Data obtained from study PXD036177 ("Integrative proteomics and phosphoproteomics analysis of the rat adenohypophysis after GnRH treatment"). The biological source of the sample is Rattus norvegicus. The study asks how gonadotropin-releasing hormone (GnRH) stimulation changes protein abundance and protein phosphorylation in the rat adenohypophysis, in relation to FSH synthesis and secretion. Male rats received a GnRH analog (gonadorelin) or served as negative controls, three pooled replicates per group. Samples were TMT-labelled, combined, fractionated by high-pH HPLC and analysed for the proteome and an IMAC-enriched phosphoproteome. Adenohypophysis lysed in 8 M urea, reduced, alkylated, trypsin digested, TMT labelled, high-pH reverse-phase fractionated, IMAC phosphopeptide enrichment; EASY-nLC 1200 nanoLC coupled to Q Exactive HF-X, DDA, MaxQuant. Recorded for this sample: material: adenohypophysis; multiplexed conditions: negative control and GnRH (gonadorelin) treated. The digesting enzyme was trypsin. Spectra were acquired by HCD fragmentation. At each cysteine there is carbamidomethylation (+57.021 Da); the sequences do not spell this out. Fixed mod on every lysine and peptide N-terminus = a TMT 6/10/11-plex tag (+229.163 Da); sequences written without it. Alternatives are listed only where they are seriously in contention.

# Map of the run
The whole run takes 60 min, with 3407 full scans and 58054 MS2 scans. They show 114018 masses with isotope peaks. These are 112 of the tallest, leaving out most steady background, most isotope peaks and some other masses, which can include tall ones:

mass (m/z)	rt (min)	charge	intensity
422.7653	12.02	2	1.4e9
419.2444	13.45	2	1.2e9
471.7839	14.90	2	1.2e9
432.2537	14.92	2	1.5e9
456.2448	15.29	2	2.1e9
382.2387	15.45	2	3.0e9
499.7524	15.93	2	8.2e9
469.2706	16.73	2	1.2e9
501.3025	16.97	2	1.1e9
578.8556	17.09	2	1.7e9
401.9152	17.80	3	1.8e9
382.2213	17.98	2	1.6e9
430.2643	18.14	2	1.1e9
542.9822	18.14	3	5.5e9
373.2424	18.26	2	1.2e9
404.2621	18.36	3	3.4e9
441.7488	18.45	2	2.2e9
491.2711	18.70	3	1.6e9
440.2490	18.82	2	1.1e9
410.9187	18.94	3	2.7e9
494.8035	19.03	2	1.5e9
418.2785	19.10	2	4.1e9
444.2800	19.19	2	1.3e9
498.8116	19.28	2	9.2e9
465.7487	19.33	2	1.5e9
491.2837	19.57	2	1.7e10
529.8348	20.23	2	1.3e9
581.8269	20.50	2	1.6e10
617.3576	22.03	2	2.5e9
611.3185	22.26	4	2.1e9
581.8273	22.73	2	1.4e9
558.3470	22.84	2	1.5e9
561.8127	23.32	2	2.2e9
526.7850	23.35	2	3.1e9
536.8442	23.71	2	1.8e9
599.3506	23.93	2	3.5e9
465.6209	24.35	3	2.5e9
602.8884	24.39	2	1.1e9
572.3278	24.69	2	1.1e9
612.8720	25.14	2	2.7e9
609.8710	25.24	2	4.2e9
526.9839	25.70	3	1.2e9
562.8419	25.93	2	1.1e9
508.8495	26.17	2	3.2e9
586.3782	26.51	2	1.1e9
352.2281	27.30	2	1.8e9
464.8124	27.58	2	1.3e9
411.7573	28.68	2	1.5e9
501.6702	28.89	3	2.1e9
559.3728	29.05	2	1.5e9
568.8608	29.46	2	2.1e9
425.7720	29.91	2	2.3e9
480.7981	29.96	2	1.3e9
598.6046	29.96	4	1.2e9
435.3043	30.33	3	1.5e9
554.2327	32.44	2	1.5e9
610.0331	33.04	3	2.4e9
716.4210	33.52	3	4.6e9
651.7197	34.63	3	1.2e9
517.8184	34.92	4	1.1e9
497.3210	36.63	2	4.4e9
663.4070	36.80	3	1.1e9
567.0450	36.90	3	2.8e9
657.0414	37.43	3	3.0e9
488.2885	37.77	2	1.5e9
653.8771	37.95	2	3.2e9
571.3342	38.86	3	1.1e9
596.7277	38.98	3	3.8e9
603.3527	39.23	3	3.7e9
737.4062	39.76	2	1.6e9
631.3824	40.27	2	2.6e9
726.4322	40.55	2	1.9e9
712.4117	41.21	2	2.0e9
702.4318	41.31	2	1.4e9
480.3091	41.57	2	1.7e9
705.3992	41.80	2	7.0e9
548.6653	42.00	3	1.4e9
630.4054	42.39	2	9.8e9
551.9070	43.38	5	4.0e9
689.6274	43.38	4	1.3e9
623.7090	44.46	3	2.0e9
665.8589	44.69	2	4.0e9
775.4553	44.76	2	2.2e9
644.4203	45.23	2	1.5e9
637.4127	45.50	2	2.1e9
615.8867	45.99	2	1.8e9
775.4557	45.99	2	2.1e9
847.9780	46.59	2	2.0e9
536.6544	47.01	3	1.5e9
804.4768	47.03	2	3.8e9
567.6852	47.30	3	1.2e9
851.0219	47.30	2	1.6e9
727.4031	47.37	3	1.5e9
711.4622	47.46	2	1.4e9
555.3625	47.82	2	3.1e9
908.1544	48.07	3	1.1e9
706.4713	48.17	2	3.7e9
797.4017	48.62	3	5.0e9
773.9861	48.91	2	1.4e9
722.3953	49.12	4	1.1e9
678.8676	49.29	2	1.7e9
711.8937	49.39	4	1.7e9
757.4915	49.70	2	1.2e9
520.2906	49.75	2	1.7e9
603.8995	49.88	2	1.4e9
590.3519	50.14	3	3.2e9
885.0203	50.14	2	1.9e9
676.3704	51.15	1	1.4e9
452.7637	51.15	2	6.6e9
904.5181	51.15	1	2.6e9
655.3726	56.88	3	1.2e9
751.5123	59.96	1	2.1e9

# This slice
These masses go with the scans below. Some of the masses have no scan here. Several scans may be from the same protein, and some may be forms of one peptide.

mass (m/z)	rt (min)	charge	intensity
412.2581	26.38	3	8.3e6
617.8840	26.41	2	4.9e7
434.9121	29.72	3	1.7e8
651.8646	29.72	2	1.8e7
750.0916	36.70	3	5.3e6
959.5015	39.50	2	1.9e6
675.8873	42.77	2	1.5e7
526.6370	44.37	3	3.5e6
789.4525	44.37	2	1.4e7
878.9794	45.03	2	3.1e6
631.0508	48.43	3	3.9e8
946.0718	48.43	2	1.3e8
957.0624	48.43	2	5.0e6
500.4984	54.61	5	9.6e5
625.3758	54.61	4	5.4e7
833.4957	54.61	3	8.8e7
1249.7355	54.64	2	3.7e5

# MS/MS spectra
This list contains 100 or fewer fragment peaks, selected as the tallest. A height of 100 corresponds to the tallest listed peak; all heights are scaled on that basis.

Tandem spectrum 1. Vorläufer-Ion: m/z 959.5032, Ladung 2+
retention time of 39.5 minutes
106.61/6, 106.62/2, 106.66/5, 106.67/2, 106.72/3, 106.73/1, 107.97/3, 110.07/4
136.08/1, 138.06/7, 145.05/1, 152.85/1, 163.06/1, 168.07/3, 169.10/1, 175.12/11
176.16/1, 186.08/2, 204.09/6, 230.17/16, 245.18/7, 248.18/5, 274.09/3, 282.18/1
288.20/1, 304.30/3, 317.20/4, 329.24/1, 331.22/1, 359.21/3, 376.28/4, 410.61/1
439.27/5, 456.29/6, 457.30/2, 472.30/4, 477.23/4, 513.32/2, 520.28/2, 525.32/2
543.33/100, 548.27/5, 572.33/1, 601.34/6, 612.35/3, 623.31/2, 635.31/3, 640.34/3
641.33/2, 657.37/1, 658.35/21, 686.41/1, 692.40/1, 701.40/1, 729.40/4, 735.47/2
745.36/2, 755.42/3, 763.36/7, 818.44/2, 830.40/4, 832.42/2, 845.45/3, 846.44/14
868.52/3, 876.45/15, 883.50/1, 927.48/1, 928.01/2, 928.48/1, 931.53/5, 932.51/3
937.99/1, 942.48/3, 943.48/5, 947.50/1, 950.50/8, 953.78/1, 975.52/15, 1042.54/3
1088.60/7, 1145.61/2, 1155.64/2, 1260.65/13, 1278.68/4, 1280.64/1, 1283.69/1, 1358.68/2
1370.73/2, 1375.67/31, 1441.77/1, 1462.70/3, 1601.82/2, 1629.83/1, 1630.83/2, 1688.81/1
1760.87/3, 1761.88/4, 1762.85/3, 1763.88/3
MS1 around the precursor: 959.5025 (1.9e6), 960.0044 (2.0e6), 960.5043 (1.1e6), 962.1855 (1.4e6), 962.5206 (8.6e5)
Annotated peaks: 169.10 (internal-PA); 175.12 (y1); 230.17 (cleaved tag); 282.18 (internal-PAL); 288.20 (y2); 317.20 (b1); 439.27 (y4-NH3); 456.29 (y4); 477.23 (b2); 520.28 (a3); 525.32 (y5-H2O); 543.33 (y5); 548.27 (b3); 635.31 (b4); 640.34 (y6-H2O); 641.33 (y6-NH3); 658.35 (y6); 745.36 (b5-H2O); 763.36 (b5); 830.40 (y8); 876.45 (b6); 943.48 (y9); 950.50 (precursor-H2O^2); 975.52 (b7); 1042.54 (y10); 1088.60 (b8); 1155.64 (y11); 1260.65 (b10); 1283.69 (y12); 1370.73 (y13); 1375.67 (b11); 1441.77 (y14); 1462.70 (b12)
ID: SCASQLVLGDN[+0.9840]SPALR
Certainty: high, 99%
Could also be: none found
From: Aspartate aminotransferase, cytoplasmic (Got1, P13221)

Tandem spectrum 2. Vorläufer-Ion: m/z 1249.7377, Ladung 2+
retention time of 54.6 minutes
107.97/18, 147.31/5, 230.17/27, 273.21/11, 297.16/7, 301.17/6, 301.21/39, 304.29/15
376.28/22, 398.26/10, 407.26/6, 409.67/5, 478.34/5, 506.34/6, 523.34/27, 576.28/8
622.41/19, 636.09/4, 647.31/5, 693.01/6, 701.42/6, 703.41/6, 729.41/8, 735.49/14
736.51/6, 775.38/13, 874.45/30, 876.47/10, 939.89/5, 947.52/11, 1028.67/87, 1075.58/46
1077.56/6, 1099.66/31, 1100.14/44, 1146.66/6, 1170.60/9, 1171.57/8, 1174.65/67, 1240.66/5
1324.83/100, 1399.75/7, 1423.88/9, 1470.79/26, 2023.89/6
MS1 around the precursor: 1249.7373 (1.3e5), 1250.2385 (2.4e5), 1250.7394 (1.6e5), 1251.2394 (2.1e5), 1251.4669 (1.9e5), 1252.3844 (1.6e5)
Annotated peaks: 230.17 (cleaved tag); 273.21 (a1); 297.16 (internal-PQA); 301.21 (b1); 376.28 (y1); 398.26 (b2); 407.26 (internal-PPVL); 506.34 (internal-PPVLV); 523.34 (y2); 576.28 (internal-PPSFF); 622.41 (y3); 647.31 (internal-PPSFFA); 729.41 (b5); 735.49 (y4); 876.47 (b6); 947.52 (b7); 1028.67 (y7); 1075.58 (b8); 1146.66 (a9); 1174.65 (b9); 1324.83 (y10); 1399.75 (b11); 1423.88 (y11); 1470.79 (b12)
ID: APPSFFAQVPQAPPVLVFK
Certainty: high, 99%
Could also be: none found
From: Aspartate aminotransferase, cytoplasmic (Got1, P13221)

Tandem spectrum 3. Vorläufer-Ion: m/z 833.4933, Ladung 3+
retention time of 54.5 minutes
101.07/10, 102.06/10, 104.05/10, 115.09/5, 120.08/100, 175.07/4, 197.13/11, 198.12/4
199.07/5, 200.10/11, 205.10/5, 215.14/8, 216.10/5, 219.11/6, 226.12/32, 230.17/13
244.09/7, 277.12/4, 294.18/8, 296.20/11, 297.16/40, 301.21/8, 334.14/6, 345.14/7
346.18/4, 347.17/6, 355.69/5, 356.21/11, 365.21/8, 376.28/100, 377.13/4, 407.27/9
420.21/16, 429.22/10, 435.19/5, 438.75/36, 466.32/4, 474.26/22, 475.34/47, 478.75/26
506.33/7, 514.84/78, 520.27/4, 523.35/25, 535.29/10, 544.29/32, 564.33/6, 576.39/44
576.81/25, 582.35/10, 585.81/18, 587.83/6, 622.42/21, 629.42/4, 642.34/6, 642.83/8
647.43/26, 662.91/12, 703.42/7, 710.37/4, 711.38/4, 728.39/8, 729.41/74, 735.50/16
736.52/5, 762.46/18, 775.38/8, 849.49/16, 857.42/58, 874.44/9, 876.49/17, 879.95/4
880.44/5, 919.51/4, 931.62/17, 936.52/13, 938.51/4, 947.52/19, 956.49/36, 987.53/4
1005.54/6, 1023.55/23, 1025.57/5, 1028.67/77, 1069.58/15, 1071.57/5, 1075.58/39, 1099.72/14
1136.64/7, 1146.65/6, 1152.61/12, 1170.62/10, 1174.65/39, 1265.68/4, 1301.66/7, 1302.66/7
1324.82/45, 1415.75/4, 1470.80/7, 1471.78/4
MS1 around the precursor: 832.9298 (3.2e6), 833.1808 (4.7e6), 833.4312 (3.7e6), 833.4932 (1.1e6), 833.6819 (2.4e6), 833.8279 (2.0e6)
The same neutral mass as scan 2, at another charge and at about the same time. Shared peaks include scan 2's b9, b12, y1, y2, y3, y4, y7 and y10.
Annotated peaks: 101.07 (imm. Q); 120.08 (imm. F); 197.13 (internal-VP); 198.12 (internal-PQ-CO); 200.10 (internal-AQ); 219.11 (internal-FA); 226.12 (internal-PQ); 230.17 (cleaved tag); 294.18 (internal-PPV); 297.16 (internal-PQA); 301.21 (b1); 347.17 (internal-FAQ); 376.28 (y1); 407.27 (internal-PPVL); 429.22 (internal-PPSF); 466.32 (y6^2); 506.33 (internal-PPVLV); 514.84 (y7^2); 523.35 (y2); 582.35 (b4); 622.42 (y3); 662.91 (y10^2); 729.41 (b5); 735.50 (y4); 876.49 (b6); 931.62 (y6); 947.52 (b7); 1028.67 (y7); 1075.58 (b8); 1099.72 (y8); 1146.65 (a9); 1174.65 (b9); 1324.82 (y10); 1470.80 (b12)
ID: APPSFFAQVPQAPPVLVFK
Certainty: high, 99%
Could also be: none found
From: Aspartate aminotransferase, cytoplasmic (Got1, P13221)

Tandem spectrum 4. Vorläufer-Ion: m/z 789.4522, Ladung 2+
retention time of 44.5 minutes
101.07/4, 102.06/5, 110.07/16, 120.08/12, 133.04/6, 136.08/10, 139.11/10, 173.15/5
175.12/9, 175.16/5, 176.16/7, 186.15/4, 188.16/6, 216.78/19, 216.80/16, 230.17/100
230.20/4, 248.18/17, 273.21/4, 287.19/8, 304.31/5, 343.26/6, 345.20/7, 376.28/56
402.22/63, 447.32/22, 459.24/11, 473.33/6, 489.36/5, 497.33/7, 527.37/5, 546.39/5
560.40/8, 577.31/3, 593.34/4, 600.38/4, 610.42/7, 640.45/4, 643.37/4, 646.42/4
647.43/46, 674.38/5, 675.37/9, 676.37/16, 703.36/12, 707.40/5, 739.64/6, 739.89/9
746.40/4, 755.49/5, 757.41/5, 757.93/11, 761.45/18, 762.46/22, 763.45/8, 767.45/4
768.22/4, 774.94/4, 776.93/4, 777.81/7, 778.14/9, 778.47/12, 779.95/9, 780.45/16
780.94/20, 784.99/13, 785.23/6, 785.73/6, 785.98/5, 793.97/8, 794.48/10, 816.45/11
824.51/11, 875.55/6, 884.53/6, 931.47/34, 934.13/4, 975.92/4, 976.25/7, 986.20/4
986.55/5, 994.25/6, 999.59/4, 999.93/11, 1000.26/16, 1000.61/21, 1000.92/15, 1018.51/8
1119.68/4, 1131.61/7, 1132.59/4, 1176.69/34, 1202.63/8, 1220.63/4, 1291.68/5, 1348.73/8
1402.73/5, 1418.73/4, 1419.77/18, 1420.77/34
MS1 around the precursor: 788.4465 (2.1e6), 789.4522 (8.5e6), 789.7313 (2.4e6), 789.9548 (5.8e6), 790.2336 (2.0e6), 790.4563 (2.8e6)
Annotated peaks: 120.08 (imm. F); 230.17 (cleaved tag); 287.19 (b1); 376.28 (y1); 402.22 (b2); 447.32 (y2); 459.24 (b3); 560.40 (y3); 647.43 (y4); 703.36 (b5); 762.46 (y5); 780.45 (precursor-H2O^2); 780.94 (precursor-NH3^2); 816.45 (b6); 875.55 (y6); 931.47 (b7); 1018.51 (b8); 1176.69 (y9); 1202.63 (b10)
ID: GDGPFIDSLAK
Certainty: high, 99%
Could also be: none found
From: Arpin (Arpin, A0A8I5ZPJ3)

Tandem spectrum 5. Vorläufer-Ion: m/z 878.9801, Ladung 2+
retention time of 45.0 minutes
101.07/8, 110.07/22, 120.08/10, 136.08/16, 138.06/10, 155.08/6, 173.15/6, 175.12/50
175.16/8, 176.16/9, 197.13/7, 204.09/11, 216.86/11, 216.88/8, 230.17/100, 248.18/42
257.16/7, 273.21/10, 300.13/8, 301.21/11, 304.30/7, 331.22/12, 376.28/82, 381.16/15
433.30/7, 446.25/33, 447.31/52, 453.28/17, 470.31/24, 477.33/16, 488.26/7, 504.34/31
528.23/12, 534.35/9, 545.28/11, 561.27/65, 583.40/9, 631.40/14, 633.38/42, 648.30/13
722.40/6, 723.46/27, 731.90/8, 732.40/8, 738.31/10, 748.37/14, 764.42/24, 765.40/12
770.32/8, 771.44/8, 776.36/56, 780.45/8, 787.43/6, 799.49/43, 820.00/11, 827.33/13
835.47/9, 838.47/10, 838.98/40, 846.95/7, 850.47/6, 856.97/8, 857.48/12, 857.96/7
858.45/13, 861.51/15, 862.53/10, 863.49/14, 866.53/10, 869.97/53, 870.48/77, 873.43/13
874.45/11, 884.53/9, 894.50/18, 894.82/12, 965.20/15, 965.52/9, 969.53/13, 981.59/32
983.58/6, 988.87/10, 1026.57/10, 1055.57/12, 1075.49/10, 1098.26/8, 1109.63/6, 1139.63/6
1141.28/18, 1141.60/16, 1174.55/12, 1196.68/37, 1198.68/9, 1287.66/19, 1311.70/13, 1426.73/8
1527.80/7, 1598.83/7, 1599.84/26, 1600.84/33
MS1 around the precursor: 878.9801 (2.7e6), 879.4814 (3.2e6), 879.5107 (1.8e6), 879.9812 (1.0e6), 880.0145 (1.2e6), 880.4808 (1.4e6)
Annotated peaks: 101.07 (imm. Q); 175.12 (y1); 230.17 (cleaved tag); 257.16 (y2-NH3); 331.22 (b1); 446.25 (b2); 453.28 (y4-NH3); 470.31 (y4); 561.27 (b3); 583.40 (y5); 648.30 (b4); 748.37 (a5); 776.36 (b5); 869.97 (precursor-H2O^2); 870.48 (precursor-NH3^2); 884.53 (y7); 981.59 (y8); 1075.49 (b7); 1109.63 (y9); 1174.55 (b8); 1196.68 (y10); 1287.66 (b9); 1311.70 (y11); 1426.73 (y12)
ID: TDDSQPW[+15.9949]VLPVVR
Certainty: medium, 75%
Could also be: TDDSQP[+15.9949]WVLPVVR (very low, 10%)
From: Aspartate aminotransferase, cytoplasmic (Got1, P13221)

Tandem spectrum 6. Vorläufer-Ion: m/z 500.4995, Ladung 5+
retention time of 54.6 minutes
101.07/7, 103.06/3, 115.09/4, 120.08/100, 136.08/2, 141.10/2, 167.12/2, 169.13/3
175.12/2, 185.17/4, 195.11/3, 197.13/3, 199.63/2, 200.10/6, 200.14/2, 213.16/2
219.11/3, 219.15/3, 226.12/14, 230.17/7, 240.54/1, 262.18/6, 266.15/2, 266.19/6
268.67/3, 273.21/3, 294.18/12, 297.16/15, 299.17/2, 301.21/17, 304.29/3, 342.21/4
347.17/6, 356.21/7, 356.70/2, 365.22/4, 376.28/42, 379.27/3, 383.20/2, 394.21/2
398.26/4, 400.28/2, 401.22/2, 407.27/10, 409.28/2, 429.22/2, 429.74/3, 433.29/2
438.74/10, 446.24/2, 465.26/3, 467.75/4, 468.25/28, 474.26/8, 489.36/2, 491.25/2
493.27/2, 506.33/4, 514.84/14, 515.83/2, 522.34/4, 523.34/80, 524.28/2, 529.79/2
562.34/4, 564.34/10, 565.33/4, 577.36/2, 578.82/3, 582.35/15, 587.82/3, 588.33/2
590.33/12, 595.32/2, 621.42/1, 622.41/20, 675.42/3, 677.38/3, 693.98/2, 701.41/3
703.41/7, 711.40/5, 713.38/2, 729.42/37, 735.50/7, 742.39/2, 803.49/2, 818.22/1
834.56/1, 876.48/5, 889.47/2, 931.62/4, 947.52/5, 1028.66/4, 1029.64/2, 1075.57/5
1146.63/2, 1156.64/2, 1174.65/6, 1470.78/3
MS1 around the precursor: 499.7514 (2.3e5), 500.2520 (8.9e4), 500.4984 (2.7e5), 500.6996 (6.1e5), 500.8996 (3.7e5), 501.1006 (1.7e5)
The same neutral mass as scan 2, at another charge and at about the same time. Recurring here: that scan's b8, b9, b12, y1, y2, y3, y4 and y7.
Annotated peaks: 101.07 (imm. Q); 120.08 (imm. F); 167.12 (internal-PP-CO); 169.13 (internal-VP-CO); 185.17 (internal-VL-CO); 195.11 (internal-PP); 197.13 (internal-VP); 200.10 (internal-AQ); 213.16 (internal-VL); 219.11 (internal-FA); 226.12 (internal-PQ); 230.17 (cleaved tag); 262.18 (y2^2); 273.21 (a1); 294.18 (internal-PPV); 297.16 (internal-PQA); 301.21 (b1); 347.17 (internal-FAQ); 365.22 (internal-APPV); 376.28 (y1); 394.21 (internal-PQAP); 398.26 (b2); 407.27 (internal-PPVL); 409.28 (y5-NH3^2); 429.22 (internal-PPSF); 446.24 (internal-FAQV); 506.33 (y7-NH3^2); 514.84 (y7^2); 523.34 (y2); 564.34 (b4-H2O); 582.35 (b4); 590.33 (internal-PQAPPV); 622.41 (y3); 701.41 (a5); 711.40 (b5-H2O); 729.42 (b5); 735.50 (y4); 803.49 (y13-NH3^2); 834.56 (y5); 876.48 (b6); 931.62 (y6); 947.52 (b7); 1028.66 (y7); 1075.57 (b8); 1156.64 (b9-H2O); 1174.65 (b9); 1470.78 (b12)
ID: APPSFFAQVPQAPPVLVFK
Certainty: high, 99%
Could also be: none found
From: Aspartate aminotransferase, cytoplasmic (Got1, P13221)

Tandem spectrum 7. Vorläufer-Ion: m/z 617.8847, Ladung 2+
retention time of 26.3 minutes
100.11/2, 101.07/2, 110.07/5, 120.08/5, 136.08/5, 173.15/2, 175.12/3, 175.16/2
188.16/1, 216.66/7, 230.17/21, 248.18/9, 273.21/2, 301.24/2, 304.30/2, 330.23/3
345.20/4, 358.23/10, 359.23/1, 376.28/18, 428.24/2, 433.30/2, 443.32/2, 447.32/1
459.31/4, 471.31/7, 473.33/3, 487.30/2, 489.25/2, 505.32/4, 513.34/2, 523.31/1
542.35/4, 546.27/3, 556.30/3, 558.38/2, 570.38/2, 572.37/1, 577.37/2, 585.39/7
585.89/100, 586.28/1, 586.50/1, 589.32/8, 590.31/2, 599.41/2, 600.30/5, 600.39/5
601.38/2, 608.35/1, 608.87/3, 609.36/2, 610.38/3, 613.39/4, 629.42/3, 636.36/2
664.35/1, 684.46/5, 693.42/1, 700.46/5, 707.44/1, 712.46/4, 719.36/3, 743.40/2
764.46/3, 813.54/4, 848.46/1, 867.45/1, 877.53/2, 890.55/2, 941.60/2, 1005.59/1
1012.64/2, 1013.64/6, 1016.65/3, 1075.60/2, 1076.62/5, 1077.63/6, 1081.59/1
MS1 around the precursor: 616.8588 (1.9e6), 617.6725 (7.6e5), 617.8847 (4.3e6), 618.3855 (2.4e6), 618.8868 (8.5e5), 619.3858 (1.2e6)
Annotated peaks: 101.07 (imm. Q); 230.17 (cleaved tag); 330.23 (a1); 358.23 (b1); 376.28 (y1); 443.32 (a2); 459.31 (y2-CH4SO); 471.31 (b2); 523.31 (y2); 542.35 (b3); 558.38 (y3-CH4SO); 585.89 (precursor-CH4SO^2); 609.36 (precursor-NH3^2); 613.39 (b4); 684.46 (a5); 693.42 (y4); 700.46 (y5-CH4SO); 712.46 (b5); 764.46 (y5); 813.54 (y6-CH4SO); 877.53 (y6)
ID: QIAAVM[+15.9949]K
Certainty: high, 99%
Could also be: none found
From: Aspartate aminotransferase, cytoplasmic (Got1, P13221)

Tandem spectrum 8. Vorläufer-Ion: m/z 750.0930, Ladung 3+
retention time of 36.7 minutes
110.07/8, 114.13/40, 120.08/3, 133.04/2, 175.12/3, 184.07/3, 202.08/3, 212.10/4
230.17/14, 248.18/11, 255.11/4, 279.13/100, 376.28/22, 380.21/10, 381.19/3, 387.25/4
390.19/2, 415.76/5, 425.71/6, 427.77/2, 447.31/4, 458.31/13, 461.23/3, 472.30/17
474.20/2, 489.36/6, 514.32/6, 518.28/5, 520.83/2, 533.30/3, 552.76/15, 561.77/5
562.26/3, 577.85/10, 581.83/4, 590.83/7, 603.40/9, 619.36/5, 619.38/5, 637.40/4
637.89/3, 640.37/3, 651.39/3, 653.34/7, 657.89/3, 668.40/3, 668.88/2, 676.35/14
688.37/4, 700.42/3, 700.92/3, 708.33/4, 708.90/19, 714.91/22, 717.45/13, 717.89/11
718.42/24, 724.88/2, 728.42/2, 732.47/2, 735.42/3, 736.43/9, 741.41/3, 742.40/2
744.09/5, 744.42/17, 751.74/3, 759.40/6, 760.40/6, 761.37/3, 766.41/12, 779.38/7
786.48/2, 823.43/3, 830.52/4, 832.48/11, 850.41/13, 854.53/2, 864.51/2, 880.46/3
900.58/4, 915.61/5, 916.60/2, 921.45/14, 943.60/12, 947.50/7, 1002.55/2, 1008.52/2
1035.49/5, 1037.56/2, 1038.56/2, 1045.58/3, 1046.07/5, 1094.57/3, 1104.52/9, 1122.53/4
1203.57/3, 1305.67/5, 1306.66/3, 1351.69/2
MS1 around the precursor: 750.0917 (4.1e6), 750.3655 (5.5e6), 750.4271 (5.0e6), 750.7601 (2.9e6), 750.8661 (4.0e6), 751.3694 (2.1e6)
Annotated peaks: 120.08 (imm. F); 230.17 (cleaved tag); 376.28 (y1); 387.25 (b3^2); 415.76 (b4^2); 472.30 (b5^2); 489.36 (y2); 520.83 (b6^2); 577.85 (b7^2); 603.40 (y3); 651.39 (b8^2); 653.34 (y9^2); 700.42 (y4-NH3); 708.90 (b9^2); 717.45 (y4); 744.09 (precursor-H2O^3); 744.42 (precursor-NH3^3); 766.41 (b10^2); 823.43 (b11^2); 830.52 (b4); 832.48 (y5); 880.46 (b12^2); 943.60 (b5); 947.50 (y6); 1094.57 (y7); 1305.67 (y9)
ID: KGEGLPNFDN[+0.9840]NNIK
Certainty: high, 99%
Could also be: none found
From: DnaJ homolog subfamily B member 11 (Dnajb11, Q6TUG0)

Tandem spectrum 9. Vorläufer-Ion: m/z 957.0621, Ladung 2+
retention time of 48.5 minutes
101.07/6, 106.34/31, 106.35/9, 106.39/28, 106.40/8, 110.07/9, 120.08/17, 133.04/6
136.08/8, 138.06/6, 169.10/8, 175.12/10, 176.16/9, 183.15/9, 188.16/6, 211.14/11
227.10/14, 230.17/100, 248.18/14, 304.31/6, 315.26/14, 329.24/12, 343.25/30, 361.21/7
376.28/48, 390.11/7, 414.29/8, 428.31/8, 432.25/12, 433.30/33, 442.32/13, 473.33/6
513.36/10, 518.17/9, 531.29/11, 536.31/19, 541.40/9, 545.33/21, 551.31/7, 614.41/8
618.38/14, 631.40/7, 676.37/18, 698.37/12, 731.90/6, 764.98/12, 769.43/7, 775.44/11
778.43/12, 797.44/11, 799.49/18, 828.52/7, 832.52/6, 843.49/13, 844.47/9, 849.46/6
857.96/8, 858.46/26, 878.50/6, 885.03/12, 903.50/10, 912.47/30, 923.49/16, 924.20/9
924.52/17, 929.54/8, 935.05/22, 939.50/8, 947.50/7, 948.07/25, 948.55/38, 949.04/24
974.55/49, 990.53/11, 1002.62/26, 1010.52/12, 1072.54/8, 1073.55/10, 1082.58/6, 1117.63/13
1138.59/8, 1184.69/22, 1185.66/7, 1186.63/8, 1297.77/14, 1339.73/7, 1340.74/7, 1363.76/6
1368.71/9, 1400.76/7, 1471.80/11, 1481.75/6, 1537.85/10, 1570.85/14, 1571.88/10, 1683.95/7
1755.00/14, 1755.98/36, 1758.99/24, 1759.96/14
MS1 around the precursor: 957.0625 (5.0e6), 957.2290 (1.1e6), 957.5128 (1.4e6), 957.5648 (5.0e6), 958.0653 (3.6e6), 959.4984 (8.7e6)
Annotated peaks: 120.08 (imm. F); 230.17 (cleaved tag); 315.26 (a1); 343.25 (b1); 376.28 (y1); 442.32 (b2); 513.36 (b3); 614.41 (b4); 769.43 (y4-H2O); 948.55 (precursor-NH3^2); 1400.76 (y10); 1471.80 (y11); 1537.85 (b12); 1570.85 (y12)
ID: IVATTLSNPELFK with a sodium ion in place of a proton (+21.982 Da); the site is not settled
Certainty: very low, 35%
Could also be: none found
From: Aspartate aminotransferase, cytoplasmic (Got1, P13221), if the peptide is right

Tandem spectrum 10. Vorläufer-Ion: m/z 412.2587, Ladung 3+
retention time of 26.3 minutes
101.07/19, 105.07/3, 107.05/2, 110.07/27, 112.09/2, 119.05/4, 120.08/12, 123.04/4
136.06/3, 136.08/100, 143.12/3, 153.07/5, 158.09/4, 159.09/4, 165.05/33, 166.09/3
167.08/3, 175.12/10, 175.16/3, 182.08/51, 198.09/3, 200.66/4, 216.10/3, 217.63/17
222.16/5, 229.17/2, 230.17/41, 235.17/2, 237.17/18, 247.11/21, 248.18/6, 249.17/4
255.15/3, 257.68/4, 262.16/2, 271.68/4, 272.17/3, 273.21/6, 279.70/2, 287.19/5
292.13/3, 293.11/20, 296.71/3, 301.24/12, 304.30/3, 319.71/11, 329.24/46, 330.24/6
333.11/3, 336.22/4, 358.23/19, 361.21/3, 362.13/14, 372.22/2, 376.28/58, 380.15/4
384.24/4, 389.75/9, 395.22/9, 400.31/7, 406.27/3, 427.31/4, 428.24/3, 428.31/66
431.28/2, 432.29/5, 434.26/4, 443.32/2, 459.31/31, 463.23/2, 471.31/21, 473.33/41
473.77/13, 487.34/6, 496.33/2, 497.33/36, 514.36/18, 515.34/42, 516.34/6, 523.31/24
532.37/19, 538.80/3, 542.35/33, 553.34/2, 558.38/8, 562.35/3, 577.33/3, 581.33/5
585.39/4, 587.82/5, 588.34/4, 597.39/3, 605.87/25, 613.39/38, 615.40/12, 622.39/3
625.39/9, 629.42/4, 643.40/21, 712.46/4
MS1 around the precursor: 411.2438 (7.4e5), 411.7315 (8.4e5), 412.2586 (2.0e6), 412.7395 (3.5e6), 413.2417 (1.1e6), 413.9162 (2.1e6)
The same neutral mass as scan 7, in a different charge state and at about the same time. Recurring here: scan 7's b1, b2, b3, b4, b5, y1 and y2.
Annotated peaks: 101.07 (imm. Q); 230.17 (cleaved tag); 262.16 (y2^2); 330.24 (a1); 358.23 (b1); 376.28 (y1); 443.32 (a2); 459.31 (y2-CH4SO); 471.31 (b2); 514.36 (a3); 523.31 (y2); 542.35 (b3); 558.38 (y3-CH4SO); 585.39 (a4); 613.39 (b4); 622.39 (y3); 629.42 (y4-CH4SO); 712.46 (b5)
ID: QIAAVM[+15.9949]K
Certainty: high, 99%
Could also be: none found
From: Aspartate aminotransferase, cytoplasmic (Got1, P13221)

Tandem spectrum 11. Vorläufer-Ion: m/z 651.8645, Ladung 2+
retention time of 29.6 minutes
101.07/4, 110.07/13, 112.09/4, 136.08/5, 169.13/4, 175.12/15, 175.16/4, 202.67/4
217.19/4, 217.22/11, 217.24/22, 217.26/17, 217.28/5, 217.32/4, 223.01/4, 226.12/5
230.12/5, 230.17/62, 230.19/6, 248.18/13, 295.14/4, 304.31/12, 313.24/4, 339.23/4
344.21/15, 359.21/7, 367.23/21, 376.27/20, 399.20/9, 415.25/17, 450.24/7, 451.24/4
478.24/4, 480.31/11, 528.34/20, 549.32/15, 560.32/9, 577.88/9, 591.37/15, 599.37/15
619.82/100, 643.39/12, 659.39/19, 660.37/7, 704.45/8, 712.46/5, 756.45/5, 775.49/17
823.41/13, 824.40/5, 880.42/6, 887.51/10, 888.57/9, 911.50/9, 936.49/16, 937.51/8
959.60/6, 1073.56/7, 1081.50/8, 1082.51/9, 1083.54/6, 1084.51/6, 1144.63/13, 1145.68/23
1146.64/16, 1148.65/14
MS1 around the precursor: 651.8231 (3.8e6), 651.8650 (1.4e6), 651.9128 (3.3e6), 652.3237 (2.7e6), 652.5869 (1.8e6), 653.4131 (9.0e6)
Annotated peaks: 110.07 (imm. H); 112.09 (imm. R-NH3); 136.08 (imm. Y); 175.12 (y1); 230.17 (cleaved tag); 339.23 (a1); 367.23 (b1); 399.20 (y4-NH3); 480.31 (b2); 823.41 (y7); 887.51 (b5); 936.49 (y8)
ID: HIYLMPSGR
Certainty: high, 98%
Could also be: none found
From: Aspartate aminotransferase, cytoplasmic (Got1, P13221)
Probably mixed in: NAIAITNK [z=2] - 376.27 (y1); 415.25 (b2); 591.37 (y3); 599.37 (b4); 704.45 (y4); 775.49 (y5); 888.57 (y6)

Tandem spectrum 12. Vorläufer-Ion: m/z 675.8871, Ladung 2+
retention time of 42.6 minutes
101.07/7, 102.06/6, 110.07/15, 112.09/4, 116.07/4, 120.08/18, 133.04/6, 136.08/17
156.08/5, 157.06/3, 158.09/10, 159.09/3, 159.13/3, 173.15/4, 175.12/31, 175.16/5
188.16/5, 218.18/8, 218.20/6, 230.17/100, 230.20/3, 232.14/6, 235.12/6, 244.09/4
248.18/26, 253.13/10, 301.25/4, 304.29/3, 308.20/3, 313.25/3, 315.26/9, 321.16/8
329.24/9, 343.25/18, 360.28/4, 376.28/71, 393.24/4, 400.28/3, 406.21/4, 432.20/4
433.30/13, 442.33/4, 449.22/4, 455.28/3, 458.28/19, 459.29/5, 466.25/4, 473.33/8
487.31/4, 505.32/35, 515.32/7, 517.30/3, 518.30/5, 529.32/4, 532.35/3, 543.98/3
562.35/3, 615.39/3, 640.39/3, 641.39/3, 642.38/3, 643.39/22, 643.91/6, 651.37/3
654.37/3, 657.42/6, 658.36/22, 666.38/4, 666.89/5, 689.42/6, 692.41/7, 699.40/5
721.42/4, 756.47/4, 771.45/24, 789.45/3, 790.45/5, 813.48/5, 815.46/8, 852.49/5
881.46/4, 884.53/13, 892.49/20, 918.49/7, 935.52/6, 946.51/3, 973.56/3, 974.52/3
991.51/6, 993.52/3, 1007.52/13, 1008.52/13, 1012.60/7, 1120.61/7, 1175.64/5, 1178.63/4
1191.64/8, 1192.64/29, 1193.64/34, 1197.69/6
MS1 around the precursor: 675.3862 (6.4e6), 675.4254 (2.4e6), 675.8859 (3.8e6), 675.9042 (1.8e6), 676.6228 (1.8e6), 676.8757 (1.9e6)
Annotated peaks: no assignments
ID: unidentified

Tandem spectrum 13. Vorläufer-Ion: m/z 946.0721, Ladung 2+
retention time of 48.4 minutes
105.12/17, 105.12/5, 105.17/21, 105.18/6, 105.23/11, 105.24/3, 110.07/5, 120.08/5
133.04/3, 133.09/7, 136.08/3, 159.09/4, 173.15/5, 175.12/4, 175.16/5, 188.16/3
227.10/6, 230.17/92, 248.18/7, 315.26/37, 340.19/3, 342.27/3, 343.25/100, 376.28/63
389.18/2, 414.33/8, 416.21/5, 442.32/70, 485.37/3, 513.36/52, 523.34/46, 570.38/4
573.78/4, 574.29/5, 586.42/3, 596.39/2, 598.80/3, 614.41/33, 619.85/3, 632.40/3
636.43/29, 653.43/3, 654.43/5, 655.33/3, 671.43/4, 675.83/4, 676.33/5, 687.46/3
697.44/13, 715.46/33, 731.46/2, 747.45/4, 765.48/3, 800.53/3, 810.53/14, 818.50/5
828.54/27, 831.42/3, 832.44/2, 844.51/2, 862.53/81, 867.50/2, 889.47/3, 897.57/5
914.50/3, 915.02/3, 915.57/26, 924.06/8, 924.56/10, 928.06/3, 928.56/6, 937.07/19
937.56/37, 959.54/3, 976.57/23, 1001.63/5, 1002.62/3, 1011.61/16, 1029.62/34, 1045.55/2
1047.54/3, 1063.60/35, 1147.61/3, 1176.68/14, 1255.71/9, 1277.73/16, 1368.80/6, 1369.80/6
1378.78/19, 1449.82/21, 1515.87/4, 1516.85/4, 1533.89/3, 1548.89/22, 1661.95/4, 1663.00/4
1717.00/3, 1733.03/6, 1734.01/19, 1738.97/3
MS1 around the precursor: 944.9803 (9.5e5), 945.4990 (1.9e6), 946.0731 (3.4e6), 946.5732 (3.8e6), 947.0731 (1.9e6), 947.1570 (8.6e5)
Annotated peaks: 120.08 (imm. F); 227.10 (internal-PE); 230.17 (cleaved tag); 315.26 (a1); 340.19 (internal-PEL); 343.25 (b1); 376.28 (y1); 414.33 (a2); 416.21 (internal-TLSN); 442.32 (b2); 485.37 (a3); 513.36 (b3); 523.34 (y2); 586.42 (a4); 596.39 (b4-H2O); 614.41 (b4); 636.43 (y3); 687.46 (a5); 697.44 (b5-H2O); 715.46 (b5); 765.48 (y4); 810.53 (b6-H2O); 828.54 (b6); 844.51 (y5-H2O); 862.53 (y5); 897.57 (b7-H2O); 915.57 (b7); 937.07 (precursor-H2O^2); 937.56 (precursor-NH3^2); 959.54 (y6-NH3); 976.57 (y6); 1001.63 (a8); 1011.61 (b8-H2O); 1029.62 (b8); 1063.60 (y7); 1176.68 (y8); 1255.71 (b10); 1277.73 (y9); 1368.80 (b11); 1369.80 (b11 isotope); 1378.78 (y10); 1449.82 (y11); 1515.87 (b12); 1548.89 (y12)
ID: IVATTLSNPELFK
Certainty: high, 99%
Could also be: none found
From: Aspartate aminotransferase, cytoplasmic (Got1, P13221)

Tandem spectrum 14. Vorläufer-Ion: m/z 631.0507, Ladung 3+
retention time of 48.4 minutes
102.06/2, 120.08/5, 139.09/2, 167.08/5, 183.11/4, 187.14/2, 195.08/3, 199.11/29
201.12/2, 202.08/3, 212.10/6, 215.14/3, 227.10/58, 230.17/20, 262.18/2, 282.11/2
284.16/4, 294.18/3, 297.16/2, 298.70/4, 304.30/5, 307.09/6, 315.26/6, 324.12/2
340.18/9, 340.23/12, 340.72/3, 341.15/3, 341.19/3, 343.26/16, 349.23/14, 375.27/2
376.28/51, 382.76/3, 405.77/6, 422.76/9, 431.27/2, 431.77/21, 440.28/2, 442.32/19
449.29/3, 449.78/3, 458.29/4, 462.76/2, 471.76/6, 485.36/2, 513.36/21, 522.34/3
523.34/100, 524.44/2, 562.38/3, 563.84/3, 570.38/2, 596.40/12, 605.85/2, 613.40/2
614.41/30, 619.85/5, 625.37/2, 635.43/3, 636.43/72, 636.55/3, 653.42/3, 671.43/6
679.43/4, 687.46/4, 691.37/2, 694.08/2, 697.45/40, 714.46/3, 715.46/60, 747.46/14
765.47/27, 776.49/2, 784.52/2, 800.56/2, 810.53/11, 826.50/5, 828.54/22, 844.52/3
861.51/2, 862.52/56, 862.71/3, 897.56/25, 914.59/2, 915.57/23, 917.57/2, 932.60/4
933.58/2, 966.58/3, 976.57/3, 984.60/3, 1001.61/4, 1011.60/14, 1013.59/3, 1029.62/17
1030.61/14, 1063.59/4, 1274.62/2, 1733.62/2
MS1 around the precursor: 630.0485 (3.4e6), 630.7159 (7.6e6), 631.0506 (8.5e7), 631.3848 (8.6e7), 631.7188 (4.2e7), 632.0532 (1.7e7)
The same neutral mass as scan 13, in a different charge state and at about the same time. Shared peaks include that scan's b8, y1, y2, y3, y4, y5, y6 and y7.
Annotated peaks: 102.06 (imm. E); 120.08 (imm. F); 183.11 (internal-LS-H2O); 187.14 (internal-TL-CO); 199.11 (internal-PE-CO); 201.12 (internal-LS); 202.08 (internal-SN); 212.10 (internal-NP); 215.14 (internal-TL); 227.10 (internal-PE); 230.17 (cleaved tag); 262.18 (y2^2); 315.26 (a1); 341.15 (internal-NPE); 343.26 (b1); 376.28 (y1); 422.76 (y5-H2O^2); 431.77 (y5^2); 442.32 (b2); 485.36 (a3); 513.36 (b3); 523.34 (y2); 596.40 (b4-H2O); 614.41 (b4); 625.37 (precursor-NH3^3); 636.43 (y3); 687.46 (a5); 697.45 (b5-H2O); 715.46 (b5); 747.46 (y4-H2O); 765.47 (y4); 810.53 (b6-H2O); 828.54 (b6); 844.52 (y5-H2O); 862.52 (y5); 897.56 (b7-H2O); 915.57 (b7); 976.57 (y6); 1011.60 (b8-H2O); 1029.62 (b8); 1063.59 (y7)
ID: IVATTLSNPELFK
Certainty: high, 99%
Could also be: none found
From: Aspartate aminotransferase, cytoplasmic (Got1, P13221)

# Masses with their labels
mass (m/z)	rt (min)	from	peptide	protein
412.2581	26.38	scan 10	QIAAVM[+15.9949]K	Got1
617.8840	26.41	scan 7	QIAAVM[+15.9949]K	Got1
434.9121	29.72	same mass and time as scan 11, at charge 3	HIYLMPSGR	Got1
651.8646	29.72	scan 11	HIYLMPSGR	Got1
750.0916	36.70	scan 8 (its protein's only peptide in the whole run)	KGEGLPNFDN[+0.9840]NNIK	Dnajb11 (rests on one peptide)
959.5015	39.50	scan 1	SCASQLVLGDN[+0.9840]SPALR	Got1
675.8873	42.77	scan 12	no label	-
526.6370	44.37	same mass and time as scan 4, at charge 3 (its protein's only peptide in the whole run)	GDGPFIDSLAK	Arpin (rests on one peptide)
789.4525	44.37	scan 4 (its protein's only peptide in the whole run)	GDGPFIDSLAK	Arpin (rests on one peptide)
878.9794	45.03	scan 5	TDDSQPW[+15.9949]VLPVVR (site uncertain)	Got1
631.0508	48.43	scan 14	IVATTLSNPELFK	Got1
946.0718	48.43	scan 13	IVATTLSNPELFK	Got1
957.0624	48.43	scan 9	IVATTLSNPELFK, carrying a sodium ion in place of a proton (+21.982 Da) at an undetermined site (only a guess)	Got1, if the peptide is right
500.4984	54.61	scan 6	APPSFFAQVPQAPPVLVFK	Got1
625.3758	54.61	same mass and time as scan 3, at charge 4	APPSFFAQVPQAPPVLVFK	Got1
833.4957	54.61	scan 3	APPSFFAQVPQAPPVLVFK	Got1
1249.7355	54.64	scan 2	APPSFFAQVPQAPPVLVFK	Got1

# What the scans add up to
- Scans 1, 2, 3, 5, 6, 7, 10, 11, 13 and 14: 6 peptides of Aspartate aminotransferase, cytoplasmic (Got1, P13221). These scans cover residues 2-20, 43-55, 82-97, 208-214, 306-318 and 379-387 of its 413 residues. Scan 9 may belong here too.